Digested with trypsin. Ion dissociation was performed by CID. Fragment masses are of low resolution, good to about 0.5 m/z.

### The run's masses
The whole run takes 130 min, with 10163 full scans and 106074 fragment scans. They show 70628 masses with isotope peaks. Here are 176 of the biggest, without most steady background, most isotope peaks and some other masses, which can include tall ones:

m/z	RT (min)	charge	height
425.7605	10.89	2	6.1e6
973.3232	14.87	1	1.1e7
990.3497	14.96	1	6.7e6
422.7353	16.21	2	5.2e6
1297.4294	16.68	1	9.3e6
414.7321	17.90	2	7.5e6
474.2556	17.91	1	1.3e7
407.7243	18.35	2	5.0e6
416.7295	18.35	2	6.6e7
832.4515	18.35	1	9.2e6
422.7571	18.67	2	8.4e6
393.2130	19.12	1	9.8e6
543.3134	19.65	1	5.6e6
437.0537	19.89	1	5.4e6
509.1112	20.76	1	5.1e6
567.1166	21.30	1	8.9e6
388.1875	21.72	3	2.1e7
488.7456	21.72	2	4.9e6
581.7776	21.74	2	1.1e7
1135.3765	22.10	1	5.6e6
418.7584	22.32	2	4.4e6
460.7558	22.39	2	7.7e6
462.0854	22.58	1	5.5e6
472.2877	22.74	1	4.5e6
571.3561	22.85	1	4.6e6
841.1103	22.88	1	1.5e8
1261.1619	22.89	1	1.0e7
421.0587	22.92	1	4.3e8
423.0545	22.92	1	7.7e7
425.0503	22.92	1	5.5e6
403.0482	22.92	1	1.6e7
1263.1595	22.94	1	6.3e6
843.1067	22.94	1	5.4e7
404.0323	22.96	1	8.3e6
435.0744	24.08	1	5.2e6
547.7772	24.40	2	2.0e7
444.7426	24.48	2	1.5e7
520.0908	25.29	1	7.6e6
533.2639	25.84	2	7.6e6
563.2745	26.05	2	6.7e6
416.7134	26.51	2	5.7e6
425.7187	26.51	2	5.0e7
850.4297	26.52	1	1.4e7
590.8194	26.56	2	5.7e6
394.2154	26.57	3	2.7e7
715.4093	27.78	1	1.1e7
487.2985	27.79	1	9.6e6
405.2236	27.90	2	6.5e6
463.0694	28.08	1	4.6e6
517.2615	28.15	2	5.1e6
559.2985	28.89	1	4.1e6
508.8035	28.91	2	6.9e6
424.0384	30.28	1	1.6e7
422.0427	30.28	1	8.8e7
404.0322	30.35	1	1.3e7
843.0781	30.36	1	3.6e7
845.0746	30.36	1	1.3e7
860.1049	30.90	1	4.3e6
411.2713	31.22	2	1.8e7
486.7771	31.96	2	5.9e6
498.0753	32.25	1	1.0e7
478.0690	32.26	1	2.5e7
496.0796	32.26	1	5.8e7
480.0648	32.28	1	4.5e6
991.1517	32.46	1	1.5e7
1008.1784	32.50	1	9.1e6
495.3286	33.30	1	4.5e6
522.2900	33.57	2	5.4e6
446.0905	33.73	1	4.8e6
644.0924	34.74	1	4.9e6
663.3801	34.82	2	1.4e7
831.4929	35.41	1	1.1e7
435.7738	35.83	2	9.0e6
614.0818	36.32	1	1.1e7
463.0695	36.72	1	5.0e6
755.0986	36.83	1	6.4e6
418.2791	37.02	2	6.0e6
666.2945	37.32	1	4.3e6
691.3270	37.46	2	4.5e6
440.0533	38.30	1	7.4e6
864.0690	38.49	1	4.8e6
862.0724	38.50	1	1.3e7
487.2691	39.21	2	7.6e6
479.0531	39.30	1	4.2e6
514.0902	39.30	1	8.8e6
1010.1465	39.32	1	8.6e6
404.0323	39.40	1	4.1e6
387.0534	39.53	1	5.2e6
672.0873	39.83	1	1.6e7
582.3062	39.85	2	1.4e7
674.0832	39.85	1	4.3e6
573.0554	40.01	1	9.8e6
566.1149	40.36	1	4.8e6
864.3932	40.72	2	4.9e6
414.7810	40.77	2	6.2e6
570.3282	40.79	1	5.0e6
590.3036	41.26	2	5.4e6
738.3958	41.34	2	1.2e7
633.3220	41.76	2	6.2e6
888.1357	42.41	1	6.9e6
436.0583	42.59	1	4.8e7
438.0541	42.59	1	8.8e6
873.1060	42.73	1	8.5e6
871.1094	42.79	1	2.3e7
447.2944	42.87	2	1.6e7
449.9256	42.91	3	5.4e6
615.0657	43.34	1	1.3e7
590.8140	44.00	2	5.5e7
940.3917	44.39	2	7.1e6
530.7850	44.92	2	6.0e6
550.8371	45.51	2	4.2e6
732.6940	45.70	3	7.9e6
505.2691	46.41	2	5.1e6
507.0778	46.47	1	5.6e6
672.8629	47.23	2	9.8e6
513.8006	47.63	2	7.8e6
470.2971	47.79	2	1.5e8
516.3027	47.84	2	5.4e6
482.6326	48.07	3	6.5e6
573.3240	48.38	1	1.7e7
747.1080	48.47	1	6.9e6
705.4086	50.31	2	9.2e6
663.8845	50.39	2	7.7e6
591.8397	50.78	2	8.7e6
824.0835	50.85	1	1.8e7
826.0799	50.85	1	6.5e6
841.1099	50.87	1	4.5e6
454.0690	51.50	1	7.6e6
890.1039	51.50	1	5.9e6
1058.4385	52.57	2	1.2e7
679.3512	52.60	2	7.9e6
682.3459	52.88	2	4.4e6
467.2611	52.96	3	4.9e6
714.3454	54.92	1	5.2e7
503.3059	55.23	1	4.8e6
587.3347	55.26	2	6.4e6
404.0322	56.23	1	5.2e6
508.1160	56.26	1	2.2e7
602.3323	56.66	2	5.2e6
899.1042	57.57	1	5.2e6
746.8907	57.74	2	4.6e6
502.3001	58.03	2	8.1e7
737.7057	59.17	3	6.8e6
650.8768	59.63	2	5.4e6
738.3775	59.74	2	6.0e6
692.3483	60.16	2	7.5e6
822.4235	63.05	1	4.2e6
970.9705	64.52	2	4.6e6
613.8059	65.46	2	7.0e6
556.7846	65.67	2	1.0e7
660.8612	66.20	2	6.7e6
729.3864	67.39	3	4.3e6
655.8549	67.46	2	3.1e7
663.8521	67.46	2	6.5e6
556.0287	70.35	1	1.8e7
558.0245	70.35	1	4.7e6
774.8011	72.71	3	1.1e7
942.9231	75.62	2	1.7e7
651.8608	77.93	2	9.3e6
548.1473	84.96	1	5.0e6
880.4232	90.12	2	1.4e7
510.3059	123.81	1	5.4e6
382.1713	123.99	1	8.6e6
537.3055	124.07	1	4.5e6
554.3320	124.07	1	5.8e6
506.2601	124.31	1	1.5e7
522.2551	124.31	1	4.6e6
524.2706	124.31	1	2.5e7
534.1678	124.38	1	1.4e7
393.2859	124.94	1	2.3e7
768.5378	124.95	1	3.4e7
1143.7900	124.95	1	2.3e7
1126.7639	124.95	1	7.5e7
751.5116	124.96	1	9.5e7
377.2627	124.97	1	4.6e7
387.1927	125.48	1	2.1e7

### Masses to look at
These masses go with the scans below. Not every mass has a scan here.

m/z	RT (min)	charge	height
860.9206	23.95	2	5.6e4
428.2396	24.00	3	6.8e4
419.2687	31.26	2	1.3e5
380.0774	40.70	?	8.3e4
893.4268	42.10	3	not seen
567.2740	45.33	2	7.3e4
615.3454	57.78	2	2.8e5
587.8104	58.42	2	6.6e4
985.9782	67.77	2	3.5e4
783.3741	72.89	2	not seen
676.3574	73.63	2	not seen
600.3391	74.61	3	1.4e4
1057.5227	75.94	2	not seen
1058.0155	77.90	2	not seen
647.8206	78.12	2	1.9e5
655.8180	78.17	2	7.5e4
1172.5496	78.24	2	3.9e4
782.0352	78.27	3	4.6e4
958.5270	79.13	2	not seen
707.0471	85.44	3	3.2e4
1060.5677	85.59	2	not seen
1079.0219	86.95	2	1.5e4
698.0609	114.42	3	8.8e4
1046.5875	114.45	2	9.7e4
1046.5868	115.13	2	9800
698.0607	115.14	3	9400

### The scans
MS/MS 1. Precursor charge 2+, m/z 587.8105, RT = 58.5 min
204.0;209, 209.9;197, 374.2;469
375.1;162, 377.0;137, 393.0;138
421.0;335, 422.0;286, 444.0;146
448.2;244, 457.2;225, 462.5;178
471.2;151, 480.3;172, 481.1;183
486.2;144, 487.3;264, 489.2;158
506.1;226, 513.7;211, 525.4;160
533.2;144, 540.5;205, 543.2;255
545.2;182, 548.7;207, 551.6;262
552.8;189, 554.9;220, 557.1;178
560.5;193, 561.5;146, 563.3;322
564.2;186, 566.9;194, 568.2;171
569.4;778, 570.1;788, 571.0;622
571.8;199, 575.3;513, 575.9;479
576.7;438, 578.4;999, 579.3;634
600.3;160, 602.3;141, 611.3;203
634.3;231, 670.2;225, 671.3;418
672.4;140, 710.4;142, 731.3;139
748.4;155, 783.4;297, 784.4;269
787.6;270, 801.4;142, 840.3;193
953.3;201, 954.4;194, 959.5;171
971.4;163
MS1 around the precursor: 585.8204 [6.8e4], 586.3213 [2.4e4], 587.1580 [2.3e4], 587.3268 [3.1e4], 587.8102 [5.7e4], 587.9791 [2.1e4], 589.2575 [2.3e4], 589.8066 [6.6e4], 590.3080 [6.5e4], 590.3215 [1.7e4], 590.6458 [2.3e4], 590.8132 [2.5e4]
Fragment annotation: precursor-18(2+) (578.4), b5 (575.3), y4 (374.2), y7 (671.3), b7-18 or y8-17 (783.4), y5 (487.3), b6-18 (670.2), y2 (204.0), b9-18 (953.3), b8-18 (840.3), b5-18 (557.1), b9 (971.4), y6 (600.3), b4-18 (486.2), b7 (801.4), y7+i (672.4)
Hits:
1. ENMEALIGIGK - confident

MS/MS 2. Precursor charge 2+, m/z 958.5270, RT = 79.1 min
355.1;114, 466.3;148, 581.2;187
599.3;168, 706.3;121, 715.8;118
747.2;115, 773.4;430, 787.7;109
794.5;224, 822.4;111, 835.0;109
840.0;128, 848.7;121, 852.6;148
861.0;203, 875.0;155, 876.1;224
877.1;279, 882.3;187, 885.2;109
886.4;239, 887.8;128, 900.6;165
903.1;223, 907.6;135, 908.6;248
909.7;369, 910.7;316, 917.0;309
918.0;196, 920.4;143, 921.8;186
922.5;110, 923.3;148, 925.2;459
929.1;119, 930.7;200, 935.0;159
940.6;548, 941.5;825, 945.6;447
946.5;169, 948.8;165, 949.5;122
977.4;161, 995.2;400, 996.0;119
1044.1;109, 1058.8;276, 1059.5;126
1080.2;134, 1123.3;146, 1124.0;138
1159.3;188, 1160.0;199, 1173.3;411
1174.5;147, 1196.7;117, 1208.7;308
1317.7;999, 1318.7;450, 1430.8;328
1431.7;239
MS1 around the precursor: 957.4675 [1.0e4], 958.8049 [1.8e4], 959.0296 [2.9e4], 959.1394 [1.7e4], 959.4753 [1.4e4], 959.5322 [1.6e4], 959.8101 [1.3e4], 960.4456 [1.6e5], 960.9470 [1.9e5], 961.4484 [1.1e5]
Fragment annotation: y11 (1317.7), y11+i (1318.7), y12 (1430.8), y12+i (1431.7), y6 (794.5), b6-18 (581.2), b6 (599.3), y3 (466.3), y7 (907.6), precursor-18(2+) (949.5), b4-18 (355.1)
Hits:
1. GDVTILPTLVINDVQYR - probable

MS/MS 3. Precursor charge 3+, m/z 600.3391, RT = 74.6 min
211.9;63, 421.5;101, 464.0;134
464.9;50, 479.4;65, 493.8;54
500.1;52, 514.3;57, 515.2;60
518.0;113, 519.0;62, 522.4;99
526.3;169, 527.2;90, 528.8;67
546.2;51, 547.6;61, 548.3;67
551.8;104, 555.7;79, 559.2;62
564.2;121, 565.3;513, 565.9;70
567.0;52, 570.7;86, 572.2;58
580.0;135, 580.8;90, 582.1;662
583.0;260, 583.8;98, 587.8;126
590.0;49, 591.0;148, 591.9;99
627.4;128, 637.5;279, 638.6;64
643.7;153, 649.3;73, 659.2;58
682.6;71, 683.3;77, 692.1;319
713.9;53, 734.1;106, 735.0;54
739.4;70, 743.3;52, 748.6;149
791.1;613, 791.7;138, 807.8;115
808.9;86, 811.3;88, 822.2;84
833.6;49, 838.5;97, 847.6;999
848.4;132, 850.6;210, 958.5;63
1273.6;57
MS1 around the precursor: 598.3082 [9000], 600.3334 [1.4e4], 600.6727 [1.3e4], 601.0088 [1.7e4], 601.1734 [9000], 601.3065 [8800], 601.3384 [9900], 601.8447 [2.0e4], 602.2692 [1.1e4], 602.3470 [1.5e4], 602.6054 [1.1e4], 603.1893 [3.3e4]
Fragment annotation: b16(2+) (847.6), b15(2+) (791.1), b12(2+) (637.5), y5 (526.3), y12(2+) (643.7), y10(2+) (564.2), y15(2+) (807.8), b16-18(2+) (838.5), y6 (682.6), y9(2+) (528.8), y8(2+) (479.4), b12 (1273.6), b5 (514.3)
Hits:
1. ALESLTGAVFQRPPLIS - confident

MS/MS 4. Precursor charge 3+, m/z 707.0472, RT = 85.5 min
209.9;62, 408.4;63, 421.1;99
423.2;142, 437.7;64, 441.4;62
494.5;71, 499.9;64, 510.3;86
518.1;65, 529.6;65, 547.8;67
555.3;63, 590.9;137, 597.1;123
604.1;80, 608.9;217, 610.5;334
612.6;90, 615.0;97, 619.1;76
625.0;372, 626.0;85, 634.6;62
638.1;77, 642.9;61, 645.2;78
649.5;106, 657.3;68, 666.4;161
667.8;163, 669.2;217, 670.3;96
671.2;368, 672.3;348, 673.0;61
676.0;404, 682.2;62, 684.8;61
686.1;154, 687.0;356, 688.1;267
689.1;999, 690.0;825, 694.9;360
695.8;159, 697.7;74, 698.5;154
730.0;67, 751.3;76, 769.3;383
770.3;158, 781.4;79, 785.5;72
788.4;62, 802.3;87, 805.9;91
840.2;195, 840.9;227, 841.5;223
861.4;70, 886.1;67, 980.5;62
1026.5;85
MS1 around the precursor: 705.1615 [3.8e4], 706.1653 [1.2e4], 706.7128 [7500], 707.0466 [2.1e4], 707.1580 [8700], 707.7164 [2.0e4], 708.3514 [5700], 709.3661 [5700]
Fragment annotation: b14(2+) (676.0), y7 (769.3), b13-18(2+) (610.5), b18-18(2+) (840.2), y7+i (770.3), y3 (423.2), b12(2+) (590.9), y5 (597.1), b17(2+) (805.9), y4 (510.3), y10 (1026.5), b8 (781.4), y7-18 (751.3), b10 (980.5)
Hits:
1. APLVVSTLQAISGLGDSSFEK - probable

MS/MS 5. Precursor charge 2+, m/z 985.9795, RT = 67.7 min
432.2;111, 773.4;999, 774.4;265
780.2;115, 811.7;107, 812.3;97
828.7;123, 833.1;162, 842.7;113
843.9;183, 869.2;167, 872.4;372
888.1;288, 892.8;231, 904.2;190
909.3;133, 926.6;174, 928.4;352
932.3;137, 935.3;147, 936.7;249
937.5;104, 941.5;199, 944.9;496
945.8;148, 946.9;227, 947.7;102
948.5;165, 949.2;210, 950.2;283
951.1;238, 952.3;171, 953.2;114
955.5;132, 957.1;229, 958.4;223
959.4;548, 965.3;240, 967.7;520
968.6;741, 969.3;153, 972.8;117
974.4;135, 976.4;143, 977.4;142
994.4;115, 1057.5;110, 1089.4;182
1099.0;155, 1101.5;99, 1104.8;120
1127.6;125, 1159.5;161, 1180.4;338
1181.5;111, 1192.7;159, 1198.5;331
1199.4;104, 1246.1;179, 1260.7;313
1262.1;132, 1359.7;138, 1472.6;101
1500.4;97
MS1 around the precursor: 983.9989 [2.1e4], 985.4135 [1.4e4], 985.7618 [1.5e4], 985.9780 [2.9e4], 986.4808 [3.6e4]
Fragment annotation: y6 (773.4), y8 (959.4), y7 (872.4), b11-18 (1180.4), b11 (1198.5), y11 (1260.7), y6+i (774.4), y8-18 (941.5), y10 (1159.5), y12 (1359.7), b9-18 (994.4), b11-18+i (1181.5), y3 (432.2), b11+i (1199.4), y13 (1472.6), b7 (812.3)
Hits:
1. YGDYLVTAESVPMIQER - confident

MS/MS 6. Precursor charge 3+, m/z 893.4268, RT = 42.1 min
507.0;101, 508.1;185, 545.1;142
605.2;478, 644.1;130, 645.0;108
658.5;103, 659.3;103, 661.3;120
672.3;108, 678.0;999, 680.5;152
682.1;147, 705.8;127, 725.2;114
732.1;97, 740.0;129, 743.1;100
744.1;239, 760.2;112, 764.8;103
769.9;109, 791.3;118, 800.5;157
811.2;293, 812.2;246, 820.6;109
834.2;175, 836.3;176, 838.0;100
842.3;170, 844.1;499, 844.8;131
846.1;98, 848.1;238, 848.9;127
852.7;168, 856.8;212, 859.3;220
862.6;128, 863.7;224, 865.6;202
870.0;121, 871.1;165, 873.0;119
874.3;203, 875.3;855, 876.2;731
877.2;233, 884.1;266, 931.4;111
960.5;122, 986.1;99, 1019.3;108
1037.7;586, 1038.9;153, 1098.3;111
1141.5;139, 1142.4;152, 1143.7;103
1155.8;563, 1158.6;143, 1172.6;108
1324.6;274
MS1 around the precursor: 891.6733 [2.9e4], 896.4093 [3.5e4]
Fragment annotation: y14(2+) (678.0), y21(2+) (1037.7), b23(2+) (1155.8), b5 (605.2), b12 (1324.6), b19(2+) (960.5), y16(2+) (791.3), b14(2+) (760.2), y6 (672.3)
Hits:
1. RFDSVPPPSDPEPPATAASSSSEPPR - possible

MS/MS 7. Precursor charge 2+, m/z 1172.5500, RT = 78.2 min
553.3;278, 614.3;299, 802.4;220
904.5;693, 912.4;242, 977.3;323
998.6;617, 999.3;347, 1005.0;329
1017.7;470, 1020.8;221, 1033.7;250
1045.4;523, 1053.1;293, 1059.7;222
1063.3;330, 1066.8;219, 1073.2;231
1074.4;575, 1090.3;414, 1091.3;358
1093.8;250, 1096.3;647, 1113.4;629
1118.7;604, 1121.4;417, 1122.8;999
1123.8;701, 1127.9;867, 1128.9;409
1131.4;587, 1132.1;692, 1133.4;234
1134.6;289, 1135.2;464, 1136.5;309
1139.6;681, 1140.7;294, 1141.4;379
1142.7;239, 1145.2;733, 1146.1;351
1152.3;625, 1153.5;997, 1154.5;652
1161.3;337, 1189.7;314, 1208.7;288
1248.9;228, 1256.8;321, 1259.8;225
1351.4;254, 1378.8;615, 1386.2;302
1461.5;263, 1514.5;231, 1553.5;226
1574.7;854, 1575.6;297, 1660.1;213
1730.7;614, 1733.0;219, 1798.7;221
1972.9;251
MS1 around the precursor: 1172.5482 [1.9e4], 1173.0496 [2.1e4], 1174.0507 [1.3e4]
Fragment annotation: y13 (1574.7), y7 (904.5), y15 (1730.7), y9 (1074.4), b10 (1141.4), b5 (614.3), y13+i (1575.6), y12 (1461.5), y17 (1972.9)
Hits:
1. GWQEIGVIEEEGLLDEEDQR - probable

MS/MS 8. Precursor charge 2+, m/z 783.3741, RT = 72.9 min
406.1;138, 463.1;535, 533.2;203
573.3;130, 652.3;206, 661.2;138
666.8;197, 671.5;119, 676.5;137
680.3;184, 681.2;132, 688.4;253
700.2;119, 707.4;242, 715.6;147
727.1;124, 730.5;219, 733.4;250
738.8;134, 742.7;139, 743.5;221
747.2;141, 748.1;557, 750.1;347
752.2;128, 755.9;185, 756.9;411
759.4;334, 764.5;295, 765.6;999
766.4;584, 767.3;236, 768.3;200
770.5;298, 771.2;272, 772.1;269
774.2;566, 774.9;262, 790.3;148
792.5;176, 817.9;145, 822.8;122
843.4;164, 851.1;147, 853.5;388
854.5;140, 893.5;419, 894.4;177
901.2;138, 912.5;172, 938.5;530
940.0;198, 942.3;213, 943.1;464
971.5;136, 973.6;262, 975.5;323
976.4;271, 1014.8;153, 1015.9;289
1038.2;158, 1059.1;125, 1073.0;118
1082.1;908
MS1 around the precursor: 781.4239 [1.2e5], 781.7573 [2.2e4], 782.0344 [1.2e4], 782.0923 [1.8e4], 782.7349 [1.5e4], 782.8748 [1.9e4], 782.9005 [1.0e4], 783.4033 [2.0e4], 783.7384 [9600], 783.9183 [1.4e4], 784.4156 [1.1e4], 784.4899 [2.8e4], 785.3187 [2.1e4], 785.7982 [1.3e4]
Fragment annotation: precursor-18(2+) (774.2), y7 (759.4), y9 (975.5), y5 (533.2)
Hits:
1. MESEISELLDAAEK as its M+1 isotope - unlikely

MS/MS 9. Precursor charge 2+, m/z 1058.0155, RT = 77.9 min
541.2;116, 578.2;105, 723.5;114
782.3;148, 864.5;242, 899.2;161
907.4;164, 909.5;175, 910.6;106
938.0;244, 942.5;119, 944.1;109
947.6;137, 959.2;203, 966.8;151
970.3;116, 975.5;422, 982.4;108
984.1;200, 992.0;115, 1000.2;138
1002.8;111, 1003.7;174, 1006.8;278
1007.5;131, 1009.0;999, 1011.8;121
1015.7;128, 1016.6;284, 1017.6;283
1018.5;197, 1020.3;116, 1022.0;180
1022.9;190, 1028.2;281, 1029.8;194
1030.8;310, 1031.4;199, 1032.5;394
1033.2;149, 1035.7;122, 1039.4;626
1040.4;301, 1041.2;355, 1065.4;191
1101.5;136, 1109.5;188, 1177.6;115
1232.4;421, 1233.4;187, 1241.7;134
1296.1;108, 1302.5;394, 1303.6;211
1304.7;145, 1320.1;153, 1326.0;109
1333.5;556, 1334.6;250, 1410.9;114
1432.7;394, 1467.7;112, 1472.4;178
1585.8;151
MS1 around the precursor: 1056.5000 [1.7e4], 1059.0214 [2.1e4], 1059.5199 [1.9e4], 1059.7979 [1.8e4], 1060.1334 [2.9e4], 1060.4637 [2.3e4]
Fragment annotation: y11 (1333.5), y10 (1232.4), y12 (1432.7), y11+i (1334.6), y10+i (1233.4), y7 (907.4), b14 (1585.8), b7 (782.3), y8 (1020.3)
Hits:
1. LQNLDVVTPDLFDN(+0.98)GYYK - possible

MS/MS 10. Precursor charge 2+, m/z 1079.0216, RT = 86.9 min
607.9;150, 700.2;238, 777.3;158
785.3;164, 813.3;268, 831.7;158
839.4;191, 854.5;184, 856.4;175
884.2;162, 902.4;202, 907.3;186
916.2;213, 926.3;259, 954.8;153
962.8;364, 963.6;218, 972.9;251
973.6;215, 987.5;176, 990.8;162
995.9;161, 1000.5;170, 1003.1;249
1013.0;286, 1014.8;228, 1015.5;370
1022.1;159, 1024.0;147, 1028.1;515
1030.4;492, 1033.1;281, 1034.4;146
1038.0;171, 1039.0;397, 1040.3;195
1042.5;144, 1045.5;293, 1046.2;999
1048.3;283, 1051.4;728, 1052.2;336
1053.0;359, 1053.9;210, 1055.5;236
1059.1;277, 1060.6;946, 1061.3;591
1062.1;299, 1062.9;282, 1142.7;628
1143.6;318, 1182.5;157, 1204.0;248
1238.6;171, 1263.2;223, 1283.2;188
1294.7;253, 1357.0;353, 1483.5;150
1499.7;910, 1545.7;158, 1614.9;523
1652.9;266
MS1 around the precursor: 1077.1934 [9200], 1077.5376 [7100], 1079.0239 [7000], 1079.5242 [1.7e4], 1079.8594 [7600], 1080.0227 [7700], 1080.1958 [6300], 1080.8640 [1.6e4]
Fragment annotation: y12 (1499.7), y13 (1614.9), b9 (1015.5), y6 (813.3), y7 (926.3), y16(2+) (972.9), y8 (1055.5), b8 (902.4), a9 (987.5)
Hits:
1. VLMQADPFLSELTNMYER - confident

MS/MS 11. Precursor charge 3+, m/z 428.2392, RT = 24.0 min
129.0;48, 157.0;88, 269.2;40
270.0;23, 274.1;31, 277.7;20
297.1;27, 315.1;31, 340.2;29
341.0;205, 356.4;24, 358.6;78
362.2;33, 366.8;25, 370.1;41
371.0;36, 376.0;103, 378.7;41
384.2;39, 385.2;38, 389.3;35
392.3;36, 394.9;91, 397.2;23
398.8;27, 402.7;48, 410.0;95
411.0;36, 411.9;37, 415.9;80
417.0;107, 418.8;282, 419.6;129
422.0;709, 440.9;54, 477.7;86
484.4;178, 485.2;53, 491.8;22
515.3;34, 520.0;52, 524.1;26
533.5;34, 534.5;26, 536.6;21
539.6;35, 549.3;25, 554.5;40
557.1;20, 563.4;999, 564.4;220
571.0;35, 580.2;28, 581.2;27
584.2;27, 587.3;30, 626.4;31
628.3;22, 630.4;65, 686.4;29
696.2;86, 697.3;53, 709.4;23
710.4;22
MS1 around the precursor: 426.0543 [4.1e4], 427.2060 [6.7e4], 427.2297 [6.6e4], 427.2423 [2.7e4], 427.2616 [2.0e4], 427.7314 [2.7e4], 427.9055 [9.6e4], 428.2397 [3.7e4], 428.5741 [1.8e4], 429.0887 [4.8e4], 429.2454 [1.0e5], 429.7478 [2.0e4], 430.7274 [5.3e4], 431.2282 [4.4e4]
Fragment annotation: y10(2+) (563.4), precursor-18(3+) (422.0), b9-18(2+) (418.8), y8(2+) (484.4), y10(3+) or y6-17(2+) (376.0), b2 (157.0), b6 (515.3), b4 (315.1)
Hits:
1. GVSASLPQNRPR as its M+1 isotope - confident

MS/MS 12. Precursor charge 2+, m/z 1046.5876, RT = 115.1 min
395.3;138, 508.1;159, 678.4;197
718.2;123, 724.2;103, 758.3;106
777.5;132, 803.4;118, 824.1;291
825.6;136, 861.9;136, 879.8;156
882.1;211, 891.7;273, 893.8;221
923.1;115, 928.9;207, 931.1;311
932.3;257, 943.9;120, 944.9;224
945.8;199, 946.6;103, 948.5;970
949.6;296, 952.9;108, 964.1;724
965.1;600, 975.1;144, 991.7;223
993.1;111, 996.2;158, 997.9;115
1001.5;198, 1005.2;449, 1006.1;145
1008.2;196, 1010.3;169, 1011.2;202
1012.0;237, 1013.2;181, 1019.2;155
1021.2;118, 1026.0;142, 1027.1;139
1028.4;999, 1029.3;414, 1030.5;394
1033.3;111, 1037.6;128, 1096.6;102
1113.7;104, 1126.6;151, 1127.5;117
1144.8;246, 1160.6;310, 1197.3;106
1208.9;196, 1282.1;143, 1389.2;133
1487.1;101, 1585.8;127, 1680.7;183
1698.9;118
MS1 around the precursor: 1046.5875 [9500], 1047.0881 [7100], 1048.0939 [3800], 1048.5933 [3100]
Fragment annotation: y9 (948.5), y11 (1160.6), y9+i (949.6), y8 (891.7), b10 (1144.8), y6 (678.4), y4 (508.1), b10-18 (1126.6), y3 (395.3), y7 (777.5), precursor-18(2+) (1037.6), y16-18 (1698.9), b10-18+i (1127.5)
Hits:
1. DFLELSNLLVGNVGLIFTK - probable

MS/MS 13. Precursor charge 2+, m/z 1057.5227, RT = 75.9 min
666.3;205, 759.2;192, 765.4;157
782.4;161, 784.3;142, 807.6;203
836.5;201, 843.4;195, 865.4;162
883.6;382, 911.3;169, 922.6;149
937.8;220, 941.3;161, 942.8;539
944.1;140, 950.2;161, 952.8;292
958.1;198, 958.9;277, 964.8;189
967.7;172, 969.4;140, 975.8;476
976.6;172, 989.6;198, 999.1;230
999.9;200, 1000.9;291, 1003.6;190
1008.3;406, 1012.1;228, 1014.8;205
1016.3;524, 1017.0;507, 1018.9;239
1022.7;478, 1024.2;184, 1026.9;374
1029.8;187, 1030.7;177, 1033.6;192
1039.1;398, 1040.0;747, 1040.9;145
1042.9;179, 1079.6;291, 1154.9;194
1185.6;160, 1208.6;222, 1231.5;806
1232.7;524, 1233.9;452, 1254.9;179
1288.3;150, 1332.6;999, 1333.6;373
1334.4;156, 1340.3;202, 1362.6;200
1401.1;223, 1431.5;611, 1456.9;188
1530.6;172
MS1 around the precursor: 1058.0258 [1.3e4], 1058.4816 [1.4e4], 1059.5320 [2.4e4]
Fragment annotation: y11 (1332.6), y10 (1231.5), y12 (1431.5), y10+i (1232.7), b8 (883.6), y11+i (1333.6), y17(2+) (1000.9), b11 (1208.6), b6-17 (666.3), y6 (759.2), y13 (1530.6), b8-18 (865.4), b7 (782.4), b7-17 (765.4)
Hits:
1. LQNLDVVTPDLFDNGYYK - probable

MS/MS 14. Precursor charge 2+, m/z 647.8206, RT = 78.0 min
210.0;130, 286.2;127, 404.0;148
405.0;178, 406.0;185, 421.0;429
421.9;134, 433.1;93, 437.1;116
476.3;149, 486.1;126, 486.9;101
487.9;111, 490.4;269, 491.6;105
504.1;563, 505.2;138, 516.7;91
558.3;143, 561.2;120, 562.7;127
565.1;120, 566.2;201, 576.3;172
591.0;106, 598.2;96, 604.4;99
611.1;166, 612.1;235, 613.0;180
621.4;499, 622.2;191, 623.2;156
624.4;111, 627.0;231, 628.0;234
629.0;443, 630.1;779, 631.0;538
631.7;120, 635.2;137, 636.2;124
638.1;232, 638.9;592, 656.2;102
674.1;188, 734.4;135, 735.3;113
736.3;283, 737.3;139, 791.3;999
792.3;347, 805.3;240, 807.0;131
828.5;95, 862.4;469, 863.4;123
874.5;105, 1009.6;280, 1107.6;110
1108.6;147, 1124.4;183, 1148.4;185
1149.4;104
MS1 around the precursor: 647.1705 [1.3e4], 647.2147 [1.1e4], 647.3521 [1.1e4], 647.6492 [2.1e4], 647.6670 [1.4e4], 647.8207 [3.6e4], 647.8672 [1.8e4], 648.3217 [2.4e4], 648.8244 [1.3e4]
Fragment annotation: y7 (791.3), precursor-18(2+) (638.9), b5 (504.1), y5 (621.4), y8 (862.4), y7+i (792.3), b8 (805.3), y5+i (622.2), b11 (1148.4), y10 (1124.4), y6 (734.4), b3 (286.2), y10(2+) (562.7), b5-18 (486.1), y8+i (863.4), b6 (561.2), b11+i (1149.4), b7-18 (656.2), b4 (433.1)
Hits:
1. GLDFAGLMDDIK - confident

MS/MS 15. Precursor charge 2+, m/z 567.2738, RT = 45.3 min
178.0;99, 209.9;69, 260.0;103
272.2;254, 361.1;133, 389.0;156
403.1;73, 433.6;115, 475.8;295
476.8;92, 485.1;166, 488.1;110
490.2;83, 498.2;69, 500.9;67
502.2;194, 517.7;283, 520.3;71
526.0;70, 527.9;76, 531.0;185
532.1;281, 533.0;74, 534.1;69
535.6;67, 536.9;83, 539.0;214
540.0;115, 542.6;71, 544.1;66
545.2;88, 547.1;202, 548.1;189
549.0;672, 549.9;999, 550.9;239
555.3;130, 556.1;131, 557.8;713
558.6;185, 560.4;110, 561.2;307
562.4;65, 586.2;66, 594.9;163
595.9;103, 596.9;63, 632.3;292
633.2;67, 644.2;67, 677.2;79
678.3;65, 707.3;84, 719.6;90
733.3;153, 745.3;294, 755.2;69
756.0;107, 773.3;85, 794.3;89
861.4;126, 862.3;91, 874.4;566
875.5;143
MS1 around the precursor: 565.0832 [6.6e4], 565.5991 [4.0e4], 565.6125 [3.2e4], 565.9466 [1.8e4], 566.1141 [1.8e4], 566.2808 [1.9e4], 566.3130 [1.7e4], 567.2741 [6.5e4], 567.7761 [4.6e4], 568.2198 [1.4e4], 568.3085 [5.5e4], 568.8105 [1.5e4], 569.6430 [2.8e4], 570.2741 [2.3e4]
Fragment annotation: precursor-18(2+) (557.8), y7 (874.4), y4 (561.2), y6 (745.3), y5 (632.3), y8(2+) (517.7), b4 (502.2), b3 (389.0), y7+i (875.5), y2 or a3 (361.1), b5-18 (555.3), b2 (260.0), a5 (545.2), b7 (773.3), y3 (490.2), b7-18 (755.2), y5+i (633.2), b6 (644.2), y4+i (562.4)
Hits:
1. VC(+57.02)ELAAEWR - confident

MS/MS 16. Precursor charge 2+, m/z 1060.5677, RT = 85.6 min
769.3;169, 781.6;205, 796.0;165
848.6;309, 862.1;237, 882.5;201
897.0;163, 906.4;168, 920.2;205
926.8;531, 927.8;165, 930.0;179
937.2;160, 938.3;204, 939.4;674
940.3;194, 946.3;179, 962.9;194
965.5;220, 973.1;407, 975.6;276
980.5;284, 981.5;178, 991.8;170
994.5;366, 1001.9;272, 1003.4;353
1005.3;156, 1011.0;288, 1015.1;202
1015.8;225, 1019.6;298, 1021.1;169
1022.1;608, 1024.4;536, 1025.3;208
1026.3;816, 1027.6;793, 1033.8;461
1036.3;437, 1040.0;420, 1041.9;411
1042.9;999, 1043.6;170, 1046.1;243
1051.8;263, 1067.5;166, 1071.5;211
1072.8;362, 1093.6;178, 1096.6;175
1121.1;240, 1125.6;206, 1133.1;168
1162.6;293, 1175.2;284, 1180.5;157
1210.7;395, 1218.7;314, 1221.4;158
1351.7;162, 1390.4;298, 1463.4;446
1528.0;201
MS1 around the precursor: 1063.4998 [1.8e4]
Fragment annotation: y10 (1026.3), y9 (939.4), y20(2+) (1024.4), y12 (1210.7), b12-18 (1162.6), b10 (980.5), b8 (781.6), y8 (882.5), y9+i (940.3), b11 (1093.6), b10+i (981.5), y7 (769.3), b12 (1180.5)
Hits:
1. APLVVSTLQAISGLGDSSFEK as its M+1 isotope - probable

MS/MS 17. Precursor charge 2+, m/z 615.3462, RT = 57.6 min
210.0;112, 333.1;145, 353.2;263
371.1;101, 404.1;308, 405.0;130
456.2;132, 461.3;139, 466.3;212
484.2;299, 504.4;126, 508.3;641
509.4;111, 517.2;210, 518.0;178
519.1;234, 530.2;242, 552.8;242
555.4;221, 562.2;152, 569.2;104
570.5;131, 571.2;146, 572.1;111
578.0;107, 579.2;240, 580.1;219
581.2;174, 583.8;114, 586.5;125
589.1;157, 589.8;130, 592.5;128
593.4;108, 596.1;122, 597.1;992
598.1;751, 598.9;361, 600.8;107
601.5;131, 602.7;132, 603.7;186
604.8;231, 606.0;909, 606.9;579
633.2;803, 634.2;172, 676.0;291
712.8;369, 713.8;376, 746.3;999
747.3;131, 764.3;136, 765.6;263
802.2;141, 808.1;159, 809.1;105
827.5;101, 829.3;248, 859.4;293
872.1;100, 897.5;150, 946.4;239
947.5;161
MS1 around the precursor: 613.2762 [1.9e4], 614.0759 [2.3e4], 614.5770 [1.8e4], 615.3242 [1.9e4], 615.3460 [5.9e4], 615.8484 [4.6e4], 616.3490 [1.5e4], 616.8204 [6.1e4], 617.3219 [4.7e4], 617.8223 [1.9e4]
Fragment annotation: y7 (746.3), precursor-18(2+) (606.0), y6 (633.2), y4 (404.1), b5 (484.2), y8 (859.4), b4-18 (353.2), y10(2+) (530.2), y9 (946.4), y5 (519.1), b5-18 (466.3), y6+i (634.2), y9+i (947.5), b9 (897.5), y3 (333.1), a5 (456.2), y7+i (747.3), b4 (371.1)
Hits:
1. LGLSLLNDASAR - confident

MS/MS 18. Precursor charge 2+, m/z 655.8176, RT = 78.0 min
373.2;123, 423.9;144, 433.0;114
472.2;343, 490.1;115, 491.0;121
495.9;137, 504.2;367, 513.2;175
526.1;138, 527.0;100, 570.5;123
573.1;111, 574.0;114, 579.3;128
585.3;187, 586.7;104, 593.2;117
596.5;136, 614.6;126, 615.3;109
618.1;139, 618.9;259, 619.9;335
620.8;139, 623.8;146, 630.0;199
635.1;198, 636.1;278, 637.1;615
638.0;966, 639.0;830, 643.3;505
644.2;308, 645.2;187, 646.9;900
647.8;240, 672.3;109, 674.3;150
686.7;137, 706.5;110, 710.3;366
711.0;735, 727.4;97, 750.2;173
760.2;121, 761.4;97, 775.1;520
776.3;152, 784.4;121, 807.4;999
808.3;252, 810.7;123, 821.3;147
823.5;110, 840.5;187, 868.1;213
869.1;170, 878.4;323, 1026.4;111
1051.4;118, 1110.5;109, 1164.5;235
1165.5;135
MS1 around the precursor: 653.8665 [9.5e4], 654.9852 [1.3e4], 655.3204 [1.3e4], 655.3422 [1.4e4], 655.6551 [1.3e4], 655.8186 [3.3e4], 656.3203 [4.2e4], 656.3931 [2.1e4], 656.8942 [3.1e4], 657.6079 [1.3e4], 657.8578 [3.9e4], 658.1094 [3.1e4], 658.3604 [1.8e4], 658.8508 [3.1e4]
Relative to scan 14, this peptide measures about 15.99 Da heavier. The peaks in common include scan 14's b4 and b5. Moved by the same mass: that scan's b8 to 821.3, b11 to 1164.5, y5 to 637.1, y6 to 750.2, y7 to 807.4.
Fragment annotation: y7 (807.4), precursor-18(2+) (646.9), y5 (637.1), b5 (504.2), y8 (878.4), y7+i (808.3), b11 (1164.5), y9(2+) (513.2), y6 (750.2), b7 (674.3), b8 (821.3), b11+i (1165.5), b10 (1051.4), y4 (490.1), b4 (433.0)
Hits:
1. GLDFAGLM(+15.99)DDIK - confident

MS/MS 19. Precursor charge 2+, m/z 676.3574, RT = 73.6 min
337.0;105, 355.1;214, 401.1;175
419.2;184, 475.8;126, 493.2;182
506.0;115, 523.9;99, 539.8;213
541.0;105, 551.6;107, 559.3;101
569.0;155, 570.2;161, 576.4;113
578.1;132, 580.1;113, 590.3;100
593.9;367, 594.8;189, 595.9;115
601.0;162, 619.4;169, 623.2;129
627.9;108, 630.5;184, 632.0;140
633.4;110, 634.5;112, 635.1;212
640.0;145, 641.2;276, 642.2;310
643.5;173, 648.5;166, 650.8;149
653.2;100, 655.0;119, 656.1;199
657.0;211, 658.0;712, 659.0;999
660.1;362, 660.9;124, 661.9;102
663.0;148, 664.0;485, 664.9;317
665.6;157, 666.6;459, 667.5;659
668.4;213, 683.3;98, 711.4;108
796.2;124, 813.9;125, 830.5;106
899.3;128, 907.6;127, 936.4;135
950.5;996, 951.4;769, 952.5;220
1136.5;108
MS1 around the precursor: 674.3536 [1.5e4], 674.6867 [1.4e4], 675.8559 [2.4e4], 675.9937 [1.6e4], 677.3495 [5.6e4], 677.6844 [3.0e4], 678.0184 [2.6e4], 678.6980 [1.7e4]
Fragment annotation: none made
Hits: no reliable match

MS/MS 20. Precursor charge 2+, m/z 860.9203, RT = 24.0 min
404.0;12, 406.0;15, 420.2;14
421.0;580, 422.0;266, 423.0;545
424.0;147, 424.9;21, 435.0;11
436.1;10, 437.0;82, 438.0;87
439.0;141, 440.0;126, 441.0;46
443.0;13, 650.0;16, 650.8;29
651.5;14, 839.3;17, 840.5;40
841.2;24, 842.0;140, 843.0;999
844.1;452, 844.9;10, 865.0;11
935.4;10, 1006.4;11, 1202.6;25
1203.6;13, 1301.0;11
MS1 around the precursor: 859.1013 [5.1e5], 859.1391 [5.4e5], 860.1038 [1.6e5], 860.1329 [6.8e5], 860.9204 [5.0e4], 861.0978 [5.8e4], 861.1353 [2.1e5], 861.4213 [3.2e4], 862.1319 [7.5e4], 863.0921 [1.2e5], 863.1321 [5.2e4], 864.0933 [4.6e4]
Fragment annotation: b10 (843.0), b10+i (844.1), y13 (1202.6), y13+i (1203.6), y3 (404.0)
Hits:
1. SAATSTPVAGSGSGSVQEK - probable

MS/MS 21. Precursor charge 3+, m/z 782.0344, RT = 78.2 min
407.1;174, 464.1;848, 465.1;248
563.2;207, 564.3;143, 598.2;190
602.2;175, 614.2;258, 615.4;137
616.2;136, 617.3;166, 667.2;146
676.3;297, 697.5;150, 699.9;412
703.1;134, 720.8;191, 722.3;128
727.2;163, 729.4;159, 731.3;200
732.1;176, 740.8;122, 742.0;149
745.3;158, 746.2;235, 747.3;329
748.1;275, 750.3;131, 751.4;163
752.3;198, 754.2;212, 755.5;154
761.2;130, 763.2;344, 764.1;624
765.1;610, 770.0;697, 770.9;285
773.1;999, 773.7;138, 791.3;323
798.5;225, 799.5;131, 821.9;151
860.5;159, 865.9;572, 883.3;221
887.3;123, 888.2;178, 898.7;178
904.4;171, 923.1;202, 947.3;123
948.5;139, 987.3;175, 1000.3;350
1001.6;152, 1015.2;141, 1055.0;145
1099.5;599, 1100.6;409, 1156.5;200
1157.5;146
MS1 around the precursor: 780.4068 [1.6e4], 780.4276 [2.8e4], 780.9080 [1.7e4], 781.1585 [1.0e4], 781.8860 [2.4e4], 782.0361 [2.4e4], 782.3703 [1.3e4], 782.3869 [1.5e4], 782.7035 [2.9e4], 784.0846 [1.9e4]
Fragment annotation: y15(2+) (865.9), y6 (791.3), y5 (676.3), b5 (614.2), b8 (883.3), y12(2+) (731.3), b7-18 (752.3), b13(2+) (720.8), y17(2+) (987.3), y10(2+) (602.2), y7 (904.4), b5+i (615.4), y7-17 (887.3)
Hits:
1. GWQEIGVIEEEGLLDEEDQR - probable

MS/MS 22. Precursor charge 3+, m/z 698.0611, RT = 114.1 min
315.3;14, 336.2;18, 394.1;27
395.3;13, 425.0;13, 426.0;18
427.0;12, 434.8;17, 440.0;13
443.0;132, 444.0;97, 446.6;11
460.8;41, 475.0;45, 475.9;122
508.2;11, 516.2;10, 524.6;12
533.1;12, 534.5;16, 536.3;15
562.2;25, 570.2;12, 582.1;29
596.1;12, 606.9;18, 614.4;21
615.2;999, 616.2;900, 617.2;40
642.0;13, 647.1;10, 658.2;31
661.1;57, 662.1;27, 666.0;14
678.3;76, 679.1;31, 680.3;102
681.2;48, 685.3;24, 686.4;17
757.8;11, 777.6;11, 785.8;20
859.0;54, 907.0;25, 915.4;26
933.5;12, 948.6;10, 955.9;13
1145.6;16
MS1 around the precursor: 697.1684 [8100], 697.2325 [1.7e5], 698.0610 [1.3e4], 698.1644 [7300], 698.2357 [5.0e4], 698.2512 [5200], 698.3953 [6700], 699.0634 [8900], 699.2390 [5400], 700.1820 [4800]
Fragment annotation: y6 (678.3), y16(2+) (859.0), y9(2+) (475.0), y6+i (679.1), b12(2+) (658.2)
Hits:
1. DFLELSNLLVGNVGLIFTK - probable

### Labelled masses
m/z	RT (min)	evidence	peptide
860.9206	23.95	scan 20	SAATSTPVAGSGSGSVQEK
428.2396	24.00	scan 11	GVSASLPQNRPR as its M+1 isotope
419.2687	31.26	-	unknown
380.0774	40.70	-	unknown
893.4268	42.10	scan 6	RFDSVPPPSDPEPPATAASSSSEPPR (uncertain)
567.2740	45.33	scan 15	VC(+57.02)ELAAEWR
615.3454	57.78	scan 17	LGLSLLNDASAR
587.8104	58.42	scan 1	ENMEALIGIGK
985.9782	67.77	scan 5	YGDYLVTAESVPMIQER
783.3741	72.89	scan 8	MESEISELLDAAEK as its M+1 isotope (only a guess)
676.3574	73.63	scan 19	unknown
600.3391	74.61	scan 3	ALESLTGAVFQRPPLIS
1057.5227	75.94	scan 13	LQNLDVVTPDLFDNGYYK
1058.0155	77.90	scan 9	LQNLDVVTPDLFDN(+0.98)GYYK (uncertain)
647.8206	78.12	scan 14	GLDFAGLMDDIK
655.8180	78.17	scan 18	GLDFAGLM(+15.99)DDIK
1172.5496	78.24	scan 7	GWQEIGVIEEEGLLDEEDQR
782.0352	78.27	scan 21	GWQEIGVIEEEGLLDEEDQR
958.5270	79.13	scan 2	GDVTILPTLVINDVQYR
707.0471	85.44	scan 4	APLVVSTLQAISGLGDSSFEK
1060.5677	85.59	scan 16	APLVVSTLQAISGLGDSSFEK as its M+1 isotope
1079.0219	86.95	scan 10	VLMQADPFLSELTNMYER
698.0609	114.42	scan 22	DFLELSNLLVGNVGLIFTK
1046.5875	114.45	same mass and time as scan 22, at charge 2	DFLELSNLLVGNVGLIFTK
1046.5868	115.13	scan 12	DFLELSNLLVGNVGLIFTK
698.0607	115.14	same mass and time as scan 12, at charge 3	DFLELSNLLVGNVGLIFTK